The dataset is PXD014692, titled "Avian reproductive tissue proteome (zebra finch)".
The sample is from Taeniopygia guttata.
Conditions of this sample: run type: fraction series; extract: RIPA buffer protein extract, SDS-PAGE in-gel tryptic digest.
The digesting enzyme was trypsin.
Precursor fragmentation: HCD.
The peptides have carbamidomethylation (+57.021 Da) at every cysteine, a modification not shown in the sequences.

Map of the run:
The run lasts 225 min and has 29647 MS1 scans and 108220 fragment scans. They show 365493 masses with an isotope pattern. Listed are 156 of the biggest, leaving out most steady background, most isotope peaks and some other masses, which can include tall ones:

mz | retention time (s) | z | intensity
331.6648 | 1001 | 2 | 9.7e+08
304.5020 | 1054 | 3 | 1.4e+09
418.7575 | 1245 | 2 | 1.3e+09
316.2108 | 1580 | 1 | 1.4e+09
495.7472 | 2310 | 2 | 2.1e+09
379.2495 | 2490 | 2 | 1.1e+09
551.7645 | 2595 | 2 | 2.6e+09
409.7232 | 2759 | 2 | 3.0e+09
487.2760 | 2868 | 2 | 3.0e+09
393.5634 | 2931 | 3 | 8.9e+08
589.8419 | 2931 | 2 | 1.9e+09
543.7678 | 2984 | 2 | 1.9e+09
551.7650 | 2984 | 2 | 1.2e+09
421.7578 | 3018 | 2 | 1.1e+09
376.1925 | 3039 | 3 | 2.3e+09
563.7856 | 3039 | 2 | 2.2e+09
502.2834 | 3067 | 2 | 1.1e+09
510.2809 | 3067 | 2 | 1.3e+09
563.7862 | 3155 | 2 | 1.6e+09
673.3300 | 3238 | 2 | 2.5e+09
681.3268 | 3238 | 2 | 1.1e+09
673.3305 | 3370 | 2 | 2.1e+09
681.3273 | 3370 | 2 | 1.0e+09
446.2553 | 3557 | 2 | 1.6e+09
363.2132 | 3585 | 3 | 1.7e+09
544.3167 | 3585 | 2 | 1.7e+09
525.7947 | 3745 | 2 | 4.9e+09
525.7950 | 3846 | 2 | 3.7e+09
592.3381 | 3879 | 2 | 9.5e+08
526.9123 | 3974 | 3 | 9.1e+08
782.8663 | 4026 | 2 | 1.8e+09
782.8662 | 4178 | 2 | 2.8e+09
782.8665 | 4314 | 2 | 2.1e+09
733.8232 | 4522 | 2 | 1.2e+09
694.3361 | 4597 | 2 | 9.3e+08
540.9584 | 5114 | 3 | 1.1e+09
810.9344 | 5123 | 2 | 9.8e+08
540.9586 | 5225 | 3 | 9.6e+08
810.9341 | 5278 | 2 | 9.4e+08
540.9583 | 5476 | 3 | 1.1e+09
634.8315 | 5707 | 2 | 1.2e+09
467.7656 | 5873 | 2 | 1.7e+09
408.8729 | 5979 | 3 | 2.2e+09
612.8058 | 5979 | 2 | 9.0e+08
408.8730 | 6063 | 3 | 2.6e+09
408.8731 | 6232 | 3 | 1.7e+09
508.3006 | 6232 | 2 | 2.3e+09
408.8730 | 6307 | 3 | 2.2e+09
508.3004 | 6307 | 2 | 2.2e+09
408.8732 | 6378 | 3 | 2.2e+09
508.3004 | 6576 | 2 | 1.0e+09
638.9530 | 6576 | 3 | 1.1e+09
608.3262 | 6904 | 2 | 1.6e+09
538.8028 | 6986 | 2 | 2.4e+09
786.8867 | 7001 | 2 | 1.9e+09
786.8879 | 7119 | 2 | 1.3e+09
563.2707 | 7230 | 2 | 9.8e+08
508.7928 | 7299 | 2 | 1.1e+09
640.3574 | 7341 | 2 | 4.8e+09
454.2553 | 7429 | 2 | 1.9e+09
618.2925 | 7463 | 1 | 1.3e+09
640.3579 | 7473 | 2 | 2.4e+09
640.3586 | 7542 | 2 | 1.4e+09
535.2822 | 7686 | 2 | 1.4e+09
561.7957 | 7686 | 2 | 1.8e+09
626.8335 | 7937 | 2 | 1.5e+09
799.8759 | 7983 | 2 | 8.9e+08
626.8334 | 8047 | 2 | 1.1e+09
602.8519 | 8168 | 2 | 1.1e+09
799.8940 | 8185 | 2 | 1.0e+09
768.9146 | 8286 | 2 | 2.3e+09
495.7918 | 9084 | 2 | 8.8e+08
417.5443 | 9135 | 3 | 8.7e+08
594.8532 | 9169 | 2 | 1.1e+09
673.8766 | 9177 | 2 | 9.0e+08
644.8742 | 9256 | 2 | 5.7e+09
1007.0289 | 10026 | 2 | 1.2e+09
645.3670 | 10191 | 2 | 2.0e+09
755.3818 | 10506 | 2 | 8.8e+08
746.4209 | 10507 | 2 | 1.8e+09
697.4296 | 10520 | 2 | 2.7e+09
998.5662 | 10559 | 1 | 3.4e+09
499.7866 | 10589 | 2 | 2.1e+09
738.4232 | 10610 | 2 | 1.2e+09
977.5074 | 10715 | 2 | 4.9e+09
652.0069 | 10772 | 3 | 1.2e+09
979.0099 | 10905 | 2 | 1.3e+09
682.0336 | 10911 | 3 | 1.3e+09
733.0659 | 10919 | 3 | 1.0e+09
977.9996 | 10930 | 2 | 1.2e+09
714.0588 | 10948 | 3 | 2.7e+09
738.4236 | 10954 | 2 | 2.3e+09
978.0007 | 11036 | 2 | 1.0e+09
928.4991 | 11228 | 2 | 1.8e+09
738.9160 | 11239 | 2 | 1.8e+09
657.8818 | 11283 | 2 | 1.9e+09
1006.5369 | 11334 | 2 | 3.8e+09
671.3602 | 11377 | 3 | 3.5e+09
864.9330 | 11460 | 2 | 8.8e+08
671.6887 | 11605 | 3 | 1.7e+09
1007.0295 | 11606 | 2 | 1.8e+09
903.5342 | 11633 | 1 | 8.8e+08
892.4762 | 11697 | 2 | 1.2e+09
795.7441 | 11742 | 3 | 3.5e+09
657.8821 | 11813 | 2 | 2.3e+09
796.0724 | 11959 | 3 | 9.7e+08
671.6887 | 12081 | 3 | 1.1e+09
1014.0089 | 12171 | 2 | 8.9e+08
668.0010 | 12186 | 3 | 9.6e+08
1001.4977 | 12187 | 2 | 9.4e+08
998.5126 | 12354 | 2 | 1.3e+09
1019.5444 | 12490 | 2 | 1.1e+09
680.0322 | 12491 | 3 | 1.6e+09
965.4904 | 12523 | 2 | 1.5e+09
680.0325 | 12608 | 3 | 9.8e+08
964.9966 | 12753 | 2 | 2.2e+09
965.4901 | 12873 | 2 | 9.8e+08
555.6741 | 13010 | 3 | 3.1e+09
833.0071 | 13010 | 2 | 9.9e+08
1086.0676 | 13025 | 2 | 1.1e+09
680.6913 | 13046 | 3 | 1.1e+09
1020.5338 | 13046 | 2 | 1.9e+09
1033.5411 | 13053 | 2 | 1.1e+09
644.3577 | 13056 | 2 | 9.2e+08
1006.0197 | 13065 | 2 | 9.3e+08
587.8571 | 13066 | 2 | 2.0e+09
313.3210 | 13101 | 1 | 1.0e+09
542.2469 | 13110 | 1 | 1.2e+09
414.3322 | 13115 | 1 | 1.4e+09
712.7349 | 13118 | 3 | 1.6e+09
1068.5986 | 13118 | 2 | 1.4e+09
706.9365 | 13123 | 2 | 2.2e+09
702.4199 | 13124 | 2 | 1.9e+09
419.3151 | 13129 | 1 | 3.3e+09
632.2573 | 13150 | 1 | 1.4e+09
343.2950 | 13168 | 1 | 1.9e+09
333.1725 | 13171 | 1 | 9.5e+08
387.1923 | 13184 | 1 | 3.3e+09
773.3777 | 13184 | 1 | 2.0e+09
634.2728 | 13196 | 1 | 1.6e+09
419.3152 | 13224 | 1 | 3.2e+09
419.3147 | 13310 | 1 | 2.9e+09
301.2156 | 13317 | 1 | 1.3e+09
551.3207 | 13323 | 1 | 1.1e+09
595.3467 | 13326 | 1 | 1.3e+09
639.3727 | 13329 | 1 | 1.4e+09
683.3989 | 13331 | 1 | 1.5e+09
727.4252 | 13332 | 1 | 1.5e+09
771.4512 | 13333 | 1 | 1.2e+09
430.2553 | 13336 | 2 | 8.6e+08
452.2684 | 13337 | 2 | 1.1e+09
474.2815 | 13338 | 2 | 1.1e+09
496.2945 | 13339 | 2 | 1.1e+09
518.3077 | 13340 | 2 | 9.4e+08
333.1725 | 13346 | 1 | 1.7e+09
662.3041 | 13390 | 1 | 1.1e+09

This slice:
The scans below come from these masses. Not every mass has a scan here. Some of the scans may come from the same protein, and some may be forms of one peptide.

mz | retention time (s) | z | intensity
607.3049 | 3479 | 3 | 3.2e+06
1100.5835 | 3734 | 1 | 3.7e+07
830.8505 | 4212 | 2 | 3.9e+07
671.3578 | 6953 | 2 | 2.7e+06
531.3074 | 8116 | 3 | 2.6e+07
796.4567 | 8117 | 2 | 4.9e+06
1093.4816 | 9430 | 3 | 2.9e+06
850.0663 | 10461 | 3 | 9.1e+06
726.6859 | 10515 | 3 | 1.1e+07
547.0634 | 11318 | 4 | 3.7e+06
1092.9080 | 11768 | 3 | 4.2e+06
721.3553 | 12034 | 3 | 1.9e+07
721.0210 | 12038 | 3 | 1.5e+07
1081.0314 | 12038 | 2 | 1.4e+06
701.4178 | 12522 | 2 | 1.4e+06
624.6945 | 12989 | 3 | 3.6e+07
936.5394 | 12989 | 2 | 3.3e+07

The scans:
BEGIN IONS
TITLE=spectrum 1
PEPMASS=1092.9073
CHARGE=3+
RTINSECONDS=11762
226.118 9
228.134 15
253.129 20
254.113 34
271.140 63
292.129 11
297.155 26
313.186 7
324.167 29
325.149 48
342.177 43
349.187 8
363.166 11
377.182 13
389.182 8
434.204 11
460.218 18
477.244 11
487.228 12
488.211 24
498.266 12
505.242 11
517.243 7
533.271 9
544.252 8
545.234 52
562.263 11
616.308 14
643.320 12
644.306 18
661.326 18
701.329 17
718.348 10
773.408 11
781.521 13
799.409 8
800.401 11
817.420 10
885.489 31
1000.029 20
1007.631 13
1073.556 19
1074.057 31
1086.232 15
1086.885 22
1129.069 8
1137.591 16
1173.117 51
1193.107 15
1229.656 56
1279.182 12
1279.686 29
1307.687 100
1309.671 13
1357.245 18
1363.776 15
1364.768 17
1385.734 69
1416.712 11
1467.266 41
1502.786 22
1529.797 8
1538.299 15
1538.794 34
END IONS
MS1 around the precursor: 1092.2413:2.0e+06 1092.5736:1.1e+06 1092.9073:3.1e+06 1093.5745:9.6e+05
Putative IDs:
#1 QAAAYGVGVIAQFGGDSYRPVCPEALPLLVR isolated at M+2 (prob. 99%)
Protein: Importin-5 (IPO5, A0A674GMR7)
Marked peaks: 253.13 (b3-H2O) | 254.11 (b3-NH3) | 271.14 (b3) | 292.13 (internal-AYG) | 313.19 (internal-IAQ) | 324.17 (b4-H2O) | 325.15 (b4-NH3) | 342.18 (b4) | 363.17 (internal-AAYG) | 377.18 (internal-AAAY) | 477.24 (a5) | 487.23 (b5-H2O) | 488.21 (b5-NH3) | 505.24 (b5) | 544.25 (b6-H2O) | 545.23 (b6-NH3) | 562.26 (b6) | 643.32 (b7-H2O) | 644.31 (b7-NH3) | 661.33 (b7) | 701.33 (b8-NH3) | 718.35 (b8) | 781.52 (y7) | 799.41 (b9-H2O) | 800.40 (b9-NH3) | 817.42 (b9) | 885.49 (y15++) | 1000.03 (y18++) | 1007.63 (y9) | 1073.56 (y19++) | 1074.06 (y19++ isotope) | 1086.23 (precursor-H2O+++) | 1129.07 (y20-NH3++) | 1137.59 (y20++) | 1173.12 (y21++) | 1229.66 (y22++) | 1279.18 (y23++) | 1279.69 (y23++ isotope) | 1307.69 (y24++) | 1357.25 (y25++) | 1363.78 (y12) | 1385.73 (y26++) | 1467.27 (y27++) | 1502.79 (y28++) | 1529.80 (y29-NH3++) | 1538.30 (y29++) | 1538.79 (y29++ isotope)

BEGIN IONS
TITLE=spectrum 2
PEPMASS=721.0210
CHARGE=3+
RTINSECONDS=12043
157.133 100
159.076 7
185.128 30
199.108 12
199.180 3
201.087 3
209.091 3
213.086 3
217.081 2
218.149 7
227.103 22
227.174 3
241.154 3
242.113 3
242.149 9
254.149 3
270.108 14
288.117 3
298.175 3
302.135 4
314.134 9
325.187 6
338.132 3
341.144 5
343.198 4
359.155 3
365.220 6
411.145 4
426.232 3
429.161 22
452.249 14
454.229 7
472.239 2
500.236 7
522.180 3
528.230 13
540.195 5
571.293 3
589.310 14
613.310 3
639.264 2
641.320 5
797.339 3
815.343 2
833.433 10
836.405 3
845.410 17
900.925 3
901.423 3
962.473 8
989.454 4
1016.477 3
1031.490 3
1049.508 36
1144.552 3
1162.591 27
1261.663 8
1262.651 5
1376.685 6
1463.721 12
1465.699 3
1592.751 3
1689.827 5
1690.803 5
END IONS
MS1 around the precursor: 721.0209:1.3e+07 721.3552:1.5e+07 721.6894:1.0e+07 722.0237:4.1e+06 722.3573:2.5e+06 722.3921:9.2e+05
Putative IDs:
#1 AIGTEPESDVLSEIMHSFAK (prob. 99%)
Protein: Importin-5 (IPO5, A0A674GMR7)
Marked peaks: 157.13 (a2) | 159.08 (internal-GT) | 185.13 (b2) | 199.11 (internal-EP-CO) | 209.09 (internal-EP-H2O) | 217.08 (internal-ES) | 218.15 (y2) | 227.10 (internal-EP) | 242.15 (b3) | 270.11 (internal-GTE-H2O) | 288.12 (internal-GTE) | 302.14 (internal-SDV) | 314.13 (internal-PES) | 325.19 (b4-H2O) | 343.20 (b4) | 365.22 (y3) | 429.16 (internal-PESD) | 452.25 (y4) | 454.23 (b5-H2O) | 472.24 (b5) | 528.23 (internal-PESDV) | 571.29 (y5-H2O) | 589.31 (y5) | 833.43 (y7) | 836.41 (y15-H2O++) | 845.41 (y15++) | 900.93 (y16-H2O++) | 901.42 (y16-NH3++) | 962.47 (y8) | 1031.49 (y9-H2O) | 1049.51 (y9) | 1162.59 (y10) | 1261.66 (y11) | 1376.69 (y12) | 1463.72 (y13) | 1592.75 (y14) | 1689.83 (y15)

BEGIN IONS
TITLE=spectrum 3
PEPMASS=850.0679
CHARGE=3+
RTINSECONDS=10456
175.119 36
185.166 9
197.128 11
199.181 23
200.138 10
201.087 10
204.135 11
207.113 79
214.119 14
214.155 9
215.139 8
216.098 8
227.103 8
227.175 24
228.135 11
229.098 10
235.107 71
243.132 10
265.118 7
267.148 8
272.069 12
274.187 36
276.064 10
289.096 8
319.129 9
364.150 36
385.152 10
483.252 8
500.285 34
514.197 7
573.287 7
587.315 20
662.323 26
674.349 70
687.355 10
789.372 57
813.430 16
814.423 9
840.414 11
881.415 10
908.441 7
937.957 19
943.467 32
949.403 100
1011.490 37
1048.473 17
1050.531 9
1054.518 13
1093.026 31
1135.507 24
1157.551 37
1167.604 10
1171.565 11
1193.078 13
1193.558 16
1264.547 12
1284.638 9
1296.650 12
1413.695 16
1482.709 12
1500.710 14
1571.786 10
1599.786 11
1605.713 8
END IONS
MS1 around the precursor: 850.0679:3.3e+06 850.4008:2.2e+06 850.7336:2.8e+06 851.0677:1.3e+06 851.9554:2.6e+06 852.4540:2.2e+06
Putative IDs:
#1 YAEYFLRPMLESVCDSSPEVR (prob. 99%)
Protein: Importin-5 (IPO5, A0A674GMR7)
Marked peaks: 175.12 (y1) | 201.09 (internal-AE) | 207.11 (a2) | 215.14 (internal-LE-CO) | 227.10 (internal-PE) | 229.10 (internal-PM) | 235.11 (b2) | 243.13 (internal-LE) | 274.19 (y2) | 276.06 (internal-CD) | 364.15 (b3) | 483.25 (y4-NH3) | 500.29 (y4) | 587.32 (y5) | 674.35 (y6) | 789.37 (y7) | 881.42 (y15++) | 937.96 (y16++) | 943.47 (b7) | 949.40 (y8) | 1011.49 (y17++) | 1048.47 (y9) | 1093.03 (y18++) | 1135.51 (y10) | 1157.55 (y19++) | 1171.57 (b9) | 1193.08 (y20++) | 1264.55 (y11) | 1284.64 (b10) | 1413.70 (b11) | 1482.71 (b12-H2O) | 1500.71 (b12) | 1571.79 (a13) | 1599.79 (b13) | 1605.71 (y14)

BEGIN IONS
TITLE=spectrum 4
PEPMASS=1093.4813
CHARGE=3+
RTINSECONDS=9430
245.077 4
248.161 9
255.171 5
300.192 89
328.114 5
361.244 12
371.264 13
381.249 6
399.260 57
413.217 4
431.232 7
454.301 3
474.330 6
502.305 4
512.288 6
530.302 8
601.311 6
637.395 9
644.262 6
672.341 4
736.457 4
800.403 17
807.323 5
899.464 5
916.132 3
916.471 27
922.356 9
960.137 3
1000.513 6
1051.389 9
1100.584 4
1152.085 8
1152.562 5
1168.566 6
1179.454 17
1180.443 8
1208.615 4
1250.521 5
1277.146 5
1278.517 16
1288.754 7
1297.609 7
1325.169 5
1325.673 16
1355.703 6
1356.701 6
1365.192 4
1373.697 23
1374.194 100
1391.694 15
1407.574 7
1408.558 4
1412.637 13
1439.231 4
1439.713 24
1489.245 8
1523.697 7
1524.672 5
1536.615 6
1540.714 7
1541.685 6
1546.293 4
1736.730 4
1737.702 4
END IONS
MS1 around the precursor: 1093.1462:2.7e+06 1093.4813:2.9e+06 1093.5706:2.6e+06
Putative IDs:
#1 RQDEDYDEQVEESLQDEDDSDVYILTK isolated at M+2 (prob. 95%)
Protein: Importin-5 (IPO5, A0A674GMR7)
Marked peaks: 248.16 (y2) | 361.24 (y3) | 474.33 (y4) | 637.40 (y5) | 644.26 (b5) | 736.46 (y6) | 807.32 (b6) | 922.36 (b7) | 1051.39 (b8) | 1168.57 (y10) | 1179.45 (b9) | 1250.52 (a10) | 1278.52 (b10) | 1297.61 (y11) | 1407.57 (b11) | 1412.64 (y12) | 1523.70 (y13-NH3) | 1536.62 (b12) | 1540.71 (y13) | 1736.73 (b14)

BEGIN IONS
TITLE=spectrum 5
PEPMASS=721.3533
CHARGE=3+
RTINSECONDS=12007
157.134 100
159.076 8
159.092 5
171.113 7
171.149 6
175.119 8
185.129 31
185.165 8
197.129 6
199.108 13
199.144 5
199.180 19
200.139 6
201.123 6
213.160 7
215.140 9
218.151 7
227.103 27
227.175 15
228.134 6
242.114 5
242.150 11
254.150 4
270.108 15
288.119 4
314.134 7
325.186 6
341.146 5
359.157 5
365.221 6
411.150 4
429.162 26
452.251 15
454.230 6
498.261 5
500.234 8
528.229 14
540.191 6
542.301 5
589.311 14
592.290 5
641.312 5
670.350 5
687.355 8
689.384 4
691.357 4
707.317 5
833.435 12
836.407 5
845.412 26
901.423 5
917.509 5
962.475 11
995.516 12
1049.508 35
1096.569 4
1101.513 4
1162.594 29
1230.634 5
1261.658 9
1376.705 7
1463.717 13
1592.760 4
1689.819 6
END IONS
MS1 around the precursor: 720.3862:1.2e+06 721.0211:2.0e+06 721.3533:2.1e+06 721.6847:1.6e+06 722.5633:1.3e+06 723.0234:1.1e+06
Putative IDs:
#1 AIGTEPESDVLSEIMHSFAK isolated at M+1 (prob. 99%)
Protein: Importin-5 (IPO5, A0A674GMR7)
Marked peaks: 157.13 (a2) | 159.08 (internal-GT) | 171.11 (internal-IG) | 185.13 (b2) | 185.17 (internal-VL-CO) | 199.11 (internal-EP-CO) | 200.14 (y2-H2O) | 201.12 (y2-NH3) | 213.16 (internal-VL) | 218.15 (y2) | 227.10 (internal-EP) | 242.15 (b3) | 270.11 (internal-GTE-H2O) | 288.12 (internal-GTE) | 314.13 (internal-PES) | 325.19 (b4-H2O) | 365.22 (y3) | 429.16 (internal-PESD) | 452.25 (y4) | 454.23 (b5-H2O) | 528.23 (internal-PESDV) | 589.31 (y5) | 641.31 (internal-PESDVL) | 833.44 (y7) | 836.41 (y15-H2O++) | 845.41 (y15++) | 901.42 (y16-NH3++) | 962.48 (y8) | 1049.51 (y9) | 1162.59 (y10) | 1261.66 (y11) | 1376.71 (y12) | 1463.72 (y13) | 1592.76 (y14) | 1689.82 (y15)

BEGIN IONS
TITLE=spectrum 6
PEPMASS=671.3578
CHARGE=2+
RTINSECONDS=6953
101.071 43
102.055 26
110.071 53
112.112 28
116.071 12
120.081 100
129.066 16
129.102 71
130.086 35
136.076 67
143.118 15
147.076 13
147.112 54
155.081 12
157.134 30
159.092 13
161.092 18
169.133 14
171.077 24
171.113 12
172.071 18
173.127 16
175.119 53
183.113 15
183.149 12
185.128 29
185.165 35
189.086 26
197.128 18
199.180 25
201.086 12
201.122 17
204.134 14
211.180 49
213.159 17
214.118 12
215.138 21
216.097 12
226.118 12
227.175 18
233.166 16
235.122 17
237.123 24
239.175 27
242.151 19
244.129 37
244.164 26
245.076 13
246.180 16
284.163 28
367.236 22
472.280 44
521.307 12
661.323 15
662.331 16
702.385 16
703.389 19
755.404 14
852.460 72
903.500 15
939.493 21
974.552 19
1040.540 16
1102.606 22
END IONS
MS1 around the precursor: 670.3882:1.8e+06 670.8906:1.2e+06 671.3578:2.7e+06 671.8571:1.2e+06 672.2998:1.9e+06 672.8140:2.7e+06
Putative IDs:
#1 TSLTSPPWPEVK (prob. 99%)
Protein: Large ribosomal subunit protein bL21m (B5FY18)
Marked peaks: 102.06 (imm. E) | 129.10 (y1-H2O) | 130.09 (y1-NH3) | 147.11 (y1) | 159.09 (imm. W) | 161.09 (a2) | 171.08 (b2-H2O) | 189.09 (b2) | 246.18 (y2) | 284.16 (b3-H2O) | 472.28 (y4) | 755.40 (y6) | 852.46 (y7) | 939.49 (y8) | 1040.54 (y9)

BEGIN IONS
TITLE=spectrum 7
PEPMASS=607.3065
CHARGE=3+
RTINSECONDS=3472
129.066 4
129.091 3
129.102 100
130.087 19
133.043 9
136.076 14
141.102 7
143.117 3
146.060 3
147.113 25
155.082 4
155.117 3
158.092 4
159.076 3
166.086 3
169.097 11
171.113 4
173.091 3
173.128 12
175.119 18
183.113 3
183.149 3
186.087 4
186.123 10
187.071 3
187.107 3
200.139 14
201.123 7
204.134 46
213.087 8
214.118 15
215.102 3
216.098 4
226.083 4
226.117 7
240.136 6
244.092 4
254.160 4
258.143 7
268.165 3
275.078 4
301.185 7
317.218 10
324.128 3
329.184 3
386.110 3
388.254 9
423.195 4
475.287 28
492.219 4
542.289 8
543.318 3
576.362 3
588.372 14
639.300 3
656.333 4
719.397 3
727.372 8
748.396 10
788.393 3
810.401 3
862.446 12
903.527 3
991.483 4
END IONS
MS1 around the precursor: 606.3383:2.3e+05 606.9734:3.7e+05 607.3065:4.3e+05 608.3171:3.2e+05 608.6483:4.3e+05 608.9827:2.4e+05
Putative IDs:
#1 AKENVNATENCISAIGK isolated at M+1 (prob. 99%)
Protein: Importin-5 (IPO5, A0A674GMR7)
Marked peaks: 129.10 (y1-H2O) | 130.09 (y1-NH3) | 133.04 (imm. C(cam)) | 143.12 (internal-IG-CO) | 147.11 (y1) | 155.08 (internal-AT-H2O) | 158.09 (internal-NA-CO) | 159.08 (internal-SA) | 171.11 (internal-IG) | 173.09 (internal-AT) | 173.13 (internal-IS-CO) | 183.11 (b2-NH3) | 186.09 (internal-NA) | 186.12 (y2-H2O) | 187.11 (y2-NH3) | 200.14 (b2) | 201.12 (internal-IS) | 204.13 (y2) | 214.12 (internal-NV) | 216.10 (internal-EN-CO) | 226.08 (internal-EN-H2O) | 240.14 (internal-KE-H2O) | 244.09 (internal-EN) | 258.14 (internal-KE) | 275.08 (internal-NC) | 301.19 (a3) | 317.22 (y3) | 329.18 (b3) | 388.25 (y4) | 475.29 (y5) | 542.29 (b5) | 588.37 (y6) | 639.30 (y12++) | 656.33 (b6) | 727.37 (b7) | 748.40 (y7) | 862.45 (y8) | 991.48 (y9)

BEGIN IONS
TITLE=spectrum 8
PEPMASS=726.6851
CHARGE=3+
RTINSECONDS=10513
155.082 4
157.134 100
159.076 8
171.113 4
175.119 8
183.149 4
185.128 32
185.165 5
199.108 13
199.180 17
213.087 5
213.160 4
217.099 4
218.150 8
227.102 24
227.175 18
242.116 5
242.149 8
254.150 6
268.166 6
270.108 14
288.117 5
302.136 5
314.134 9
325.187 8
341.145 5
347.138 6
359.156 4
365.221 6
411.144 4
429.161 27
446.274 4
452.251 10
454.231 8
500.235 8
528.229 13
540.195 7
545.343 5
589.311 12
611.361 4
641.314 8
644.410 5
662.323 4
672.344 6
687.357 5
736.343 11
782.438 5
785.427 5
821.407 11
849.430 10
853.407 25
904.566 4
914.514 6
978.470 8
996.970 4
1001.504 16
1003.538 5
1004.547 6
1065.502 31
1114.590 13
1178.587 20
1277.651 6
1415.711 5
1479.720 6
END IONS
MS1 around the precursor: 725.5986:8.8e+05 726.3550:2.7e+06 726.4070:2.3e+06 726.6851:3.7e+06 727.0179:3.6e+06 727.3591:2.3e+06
Putative IDs:
#1 AIGTEPESDVLSEIM(ox)HSFAK isolated at M+1 (prob. 99%)
Protein: Importin-5 (IPO5, A0A674GMR7)
Marked peaks: 157.13 (a2) | 159.08 (internal-GT) | 171.11 (internal-IG) | 185.13 (b2) | 185.17 (internal-VL-CO) | 199.11 (internal-EP-CO) | 213.16 (internal-VL) | 218.15 (y2) | 227.10 (internal-EP) | 242.15 (b3) | 270.11 (internal-GTE-H2O) | 288.12 (internal-GTE) | 302.14 (internal-SDV) | 314.13 (internal-PES) | 325.19 (b4-H2O) | 365.22 (y3) | 429.16 (internal-PESD) | 452.25 (y4) | 454.23 (b5-H2O) | 528.23 (internal-PESDV) | 589.31 (y5) | 641.31 (internal-PESDVL) | 672.34 (y6-CH4SO) | 736.34 (y6) | 785.43 (y7-CH4SO) | 821.41 (y15-CH4SO++) | 849.43 (y7) | 853.41 (y15++) | 978.47 (y8) | 996.97 (y18++) | 1001.50 (y9-CH4SO) | 1065.50 (y9) | 1114.59 (y10-CH4SO) | 1178.59 (y10) | 1277.65 (y11) | 1415.71 (y13-CH4SO) | 1479.72 (y13)

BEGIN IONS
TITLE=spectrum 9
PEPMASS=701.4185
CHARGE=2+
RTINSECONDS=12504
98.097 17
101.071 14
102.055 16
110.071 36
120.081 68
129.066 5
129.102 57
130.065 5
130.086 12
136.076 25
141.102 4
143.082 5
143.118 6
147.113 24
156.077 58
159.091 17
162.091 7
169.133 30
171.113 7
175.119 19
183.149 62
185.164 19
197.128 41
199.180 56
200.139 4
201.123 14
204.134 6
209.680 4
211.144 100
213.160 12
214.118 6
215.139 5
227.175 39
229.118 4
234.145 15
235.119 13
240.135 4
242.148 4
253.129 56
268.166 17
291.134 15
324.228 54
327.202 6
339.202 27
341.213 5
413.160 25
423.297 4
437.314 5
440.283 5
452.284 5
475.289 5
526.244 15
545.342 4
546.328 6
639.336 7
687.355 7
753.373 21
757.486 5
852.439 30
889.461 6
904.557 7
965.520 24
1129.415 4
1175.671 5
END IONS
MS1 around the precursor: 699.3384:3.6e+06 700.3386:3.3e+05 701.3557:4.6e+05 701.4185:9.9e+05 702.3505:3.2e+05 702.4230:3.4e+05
Putative IDs:
#1 LLPLIVNLICPH (prob. 99%)
Protein: Importin-5 (IPO5, A0A674GMR7)
Marked peaks: 110.07 (imm. H) | 156.08 (y1) | 199.18 (a2) | 227.18 (b2) | 235.12 (y2-H2O) | 253.13 (y2) | 324.23 (b3) | 327.20 (internal-IVN) | 413.16 (y3) | 423.30 (internal-PLIV) | 437.31 (b4) | 526.24 (y4) | 753.37 (y6) | 852.44 (y7) | 965.52 (y8) | 1175.67 (y10)

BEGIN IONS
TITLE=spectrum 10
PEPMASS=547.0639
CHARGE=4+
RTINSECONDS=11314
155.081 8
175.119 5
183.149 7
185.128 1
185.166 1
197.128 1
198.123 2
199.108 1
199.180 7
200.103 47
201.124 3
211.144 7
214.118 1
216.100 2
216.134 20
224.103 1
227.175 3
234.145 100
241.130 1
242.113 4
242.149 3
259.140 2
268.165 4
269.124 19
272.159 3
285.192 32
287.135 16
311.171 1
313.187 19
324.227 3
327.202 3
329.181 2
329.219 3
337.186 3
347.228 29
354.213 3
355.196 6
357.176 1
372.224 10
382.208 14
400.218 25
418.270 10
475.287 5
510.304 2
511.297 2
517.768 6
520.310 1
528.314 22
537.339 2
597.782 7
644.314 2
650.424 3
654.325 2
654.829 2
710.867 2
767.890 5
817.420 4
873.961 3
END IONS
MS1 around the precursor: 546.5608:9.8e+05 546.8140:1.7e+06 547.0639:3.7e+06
Putative IDs:
#1 LLPLIVNLICPHRPWADR isolated at M+2 (prob. 90%)
Protein: Importin-5 (IPO5, A0A674GMR7)
Marked peaks: 175.12 (y1) | 199.18 (a2) | 227.18 (b2) | 324.23 (b3) | 517.77 (y8++) | 597.78 (y9++) | 644.31 (y5) | 654.33 (y10++) | 654.83 (y10++ isotope) | 710.87 (y11++) | 767.89 (y12++) | 817.42 (y13++) | 873.96 (y14++)

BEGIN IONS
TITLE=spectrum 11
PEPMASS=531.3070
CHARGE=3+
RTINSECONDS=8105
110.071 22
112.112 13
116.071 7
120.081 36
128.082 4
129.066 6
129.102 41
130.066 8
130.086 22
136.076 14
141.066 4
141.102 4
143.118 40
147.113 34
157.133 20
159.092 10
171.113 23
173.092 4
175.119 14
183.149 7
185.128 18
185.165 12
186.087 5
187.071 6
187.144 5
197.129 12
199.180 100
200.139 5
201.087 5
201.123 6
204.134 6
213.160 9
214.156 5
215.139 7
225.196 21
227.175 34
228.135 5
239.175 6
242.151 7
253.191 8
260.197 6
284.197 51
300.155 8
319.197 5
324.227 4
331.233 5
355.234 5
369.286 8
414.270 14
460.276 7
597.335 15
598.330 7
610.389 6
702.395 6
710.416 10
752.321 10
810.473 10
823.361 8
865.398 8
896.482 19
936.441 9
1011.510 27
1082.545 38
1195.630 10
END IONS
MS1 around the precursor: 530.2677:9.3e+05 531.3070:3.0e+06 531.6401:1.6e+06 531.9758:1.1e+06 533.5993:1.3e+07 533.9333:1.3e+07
Putative IDs:
#1 ILGIIADGEIHEAIK (prob. 99%)
Protein: Importin-5 (IPO5, A0A674GMR7)
Marked peaks: 110.07 (imm. H) | 129.10 (y1-H2O) | 130.09 (y1-NH3) | 143.12 (internal-LG-CO) | 147.11 (y1) | 157.13 (internal-IA-CO) | 171.11 (internal-LG) | 173.09 (internal-EA-CO) | 185.13 (internal-IA) | 187.07 (internal-AD) | 199.18 (a2) | 201.09 (internal-EA) | 227.18 (b2) | 260.20 (y2) | 284.20 (b3) | 300.16 (internal-IAD) | 331.23 (y3) | 355.23 (internal-GIIA) | 460.28 (y4) | 597.34 (y5) | 710.42 (y6) | 896.48 (y8) | 1011.51 (y9) | 1082.55 (y10) | 1195.63 (y11)

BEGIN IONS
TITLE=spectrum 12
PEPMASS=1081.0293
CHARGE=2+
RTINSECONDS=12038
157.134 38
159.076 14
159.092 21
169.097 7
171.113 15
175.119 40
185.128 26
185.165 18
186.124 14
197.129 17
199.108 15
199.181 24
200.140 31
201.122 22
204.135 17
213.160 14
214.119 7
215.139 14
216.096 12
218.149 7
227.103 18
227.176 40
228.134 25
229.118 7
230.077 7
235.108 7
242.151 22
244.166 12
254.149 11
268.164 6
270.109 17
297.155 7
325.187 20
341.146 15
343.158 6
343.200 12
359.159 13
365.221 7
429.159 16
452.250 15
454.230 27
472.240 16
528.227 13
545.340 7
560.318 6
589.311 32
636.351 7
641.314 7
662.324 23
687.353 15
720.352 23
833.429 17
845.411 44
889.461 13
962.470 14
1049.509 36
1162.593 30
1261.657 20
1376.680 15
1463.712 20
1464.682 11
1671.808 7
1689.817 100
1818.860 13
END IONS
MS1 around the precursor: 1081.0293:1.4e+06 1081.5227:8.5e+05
Same neutral mass as scan 2, in a different charge state and at about the same time. Shared peaks include scan 2's y8, y9, y10, y11, y12, y13, y15 and y15++.
Putative IDs:
#1 AIGTEPESDVLSEIMHSFAK (prob. 99%)
Protein: Importin-5 (IPO5, A0A674GMR7)
Marked peaks: 157.13 (a2) | 159.08 (internal-GT) | 171.11 (internal-IG) | 185.13 (b2) | 185.17 (internal-VL-CO) | 199.11 (internal-EP-CO) | 200.14 (y2-H2O) | 201.12 (y2-NH3) | 213.16 (internal-VL) | 218.15 (y2) | 227.10 (internal-EP) | 235.11 (internal-SF) | 242.15 (b3) | 325.19 (b4-H2O) | 343.20 (b4) | 365.22 (y3) | 429.16 (internal-PESD) | 452.25 (y4) | 454.23 (b5-H2O) | 472.24 (b5) | 528.23 (internal-PESDV) | 589.31 (y5) | 641.31 (internal-PESDVL) | 720.35 (y6) | 833.43 (y7) | 845.41 (y15++) | 962.47 (y8) | 1049.51 (y9) | 1162.59 (y10) | 1261.66 (y11) | 1376.68 (y12) | 1463.71 (y13) | 1671.81 (y15-H2O) | 1689.82 (y15) | 1818.86 (y16)

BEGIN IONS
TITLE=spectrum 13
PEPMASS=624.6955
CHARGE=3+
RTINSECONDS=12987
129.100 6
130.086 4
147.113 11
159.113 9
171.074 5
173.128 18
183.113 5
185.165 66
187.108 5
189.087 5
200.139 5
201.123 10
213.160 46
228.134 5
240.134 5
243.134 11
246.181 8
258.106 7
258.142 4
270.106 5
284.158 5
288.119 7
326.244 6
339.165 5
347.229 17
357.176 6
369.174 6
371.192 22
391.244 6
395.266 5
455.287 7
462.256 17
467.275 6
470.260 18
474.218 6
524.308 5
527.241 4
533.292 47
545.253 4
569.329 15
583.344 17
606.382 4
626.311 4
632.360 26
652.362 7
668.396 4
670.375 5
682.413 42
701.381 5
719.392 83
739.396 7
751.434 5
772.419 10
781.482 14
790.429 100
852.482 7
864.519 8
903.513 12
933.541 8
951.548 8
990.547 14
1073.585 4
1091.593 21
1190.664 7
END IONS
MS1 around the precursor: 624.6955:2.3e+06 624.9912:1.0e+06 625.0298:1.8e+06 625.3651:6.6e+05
Putative IDs:
#1 LVLEQVVTSIASVADTVK (prob. 99%)
Protein: Importin-5 (IPO5, A0A674GMR7)
Marked peaks: 129.10 (y1-H2O) | 130.09 (y1-NH3) | 147.11 (y1) | 159.11 (internal-SV-CO) | 173.13 (internal-VT-CO) | 183.11 (internal-VT-H2O) | 185.17 (a2) | 187.11 (internal-SV) | 189.09 (internal-TS) | 200.14 (internal-QV-CO) | 201.12 (internal-VT) | 213.16 (b2) | 228.13 (internal-QV) | 243.13 (internal-LE) | 246.18 (y2) | 258.14 (y5-H2O++) | 270.11 (internal-ADT-H2O) | 288.12 (internal-ADT) | 326.24 (b3) | 339.17 (internal-EQV-H2O) | 347.23 (y3) | 357.18 (internal-EQV) | 371.19 (internal-LEQ) | 455.29 (b4) | 462.26 (y4) | 470.26 (internal-VLEQ) | 533.29 (y5) | 583.34 (b5) | 632.36 (y6) | 682.41 (b6) | 701.38 (y7-H2O) | 719.39 (y7) | 772.42 (y8-H2O) | 781.48 (b7) | 790.43 (y8) | 864.52 (b8-H2O) | 903.51 (y9) | 951.55 (b9-H2O) | 990.55 (y10) | 1073.59 (y11-H2O) | 1091.59 (y11) | 1190.66 (y12)

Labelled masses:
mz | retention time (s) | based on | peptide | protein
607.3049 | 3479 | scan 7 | AKENVNATENCISAIGK isolated at M+1 | IPO5
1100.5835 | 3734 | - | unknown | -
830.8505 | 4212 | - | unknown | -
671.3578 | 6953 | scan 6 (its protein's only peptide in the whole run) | TSLTSPPWPEVK | Large ribosomal subunit protein bL21m (B5FY18) (rests on one peptide)
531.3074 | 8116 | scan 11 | ILGIIADGEIHEAIK | IPO5
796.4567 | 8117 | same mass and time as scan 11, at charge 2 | ILGIIADGEIHEAIK | IPO5
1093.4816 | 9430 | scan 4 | RQDEDYDEQVEESLQDEDDSDVYILTK isolated at M+2 | IPO5
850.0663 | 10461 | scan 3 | YAEYFLRPMLESVCDSSPEVR | IPO5
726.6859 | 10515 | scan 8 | AIGTEPESDVLSEIM(ox)HSFAK isolated at M+1 | IPO5
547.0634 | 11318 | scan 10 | LLPLIVNLICPHRPWADR isolated at M+2 | IPO5
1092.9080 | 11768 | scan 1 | QAAAYGVGVIAQFGGDSYRPVCPEALPLLVR isolated at M+2 | IPO5
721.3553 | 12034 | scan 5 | AIGTEPESDVLSEIMHSFAK isolated at M+1 | IPO5
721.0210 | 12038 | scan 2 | AIGTEPESDVLSEIMHSFAK | IPO5
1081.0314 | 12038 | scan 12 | AIGTEPESDVLSEIMHSFAK | IPO5
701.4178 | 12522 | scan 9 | LLPLIVNLICPH | IPO5
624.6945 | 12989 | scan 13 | LVLEQVVTSIASVADTVK | IPO5
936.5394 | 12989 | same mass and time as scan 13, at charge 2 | LVLEQVVTSIASVADTVK | IPO5

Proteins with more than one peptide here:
- Scans 1, 2, 3, 4, 5, 7, 8, 9, 10, 11, 12 and 13: 9 peptides of Importin-5 (IPO5, A0A674GMR7). These scans cover residues 505-522, 754-773, 813-839, 862-879, 900-951, 960-976 and 1036-1050 of its 1095 residues.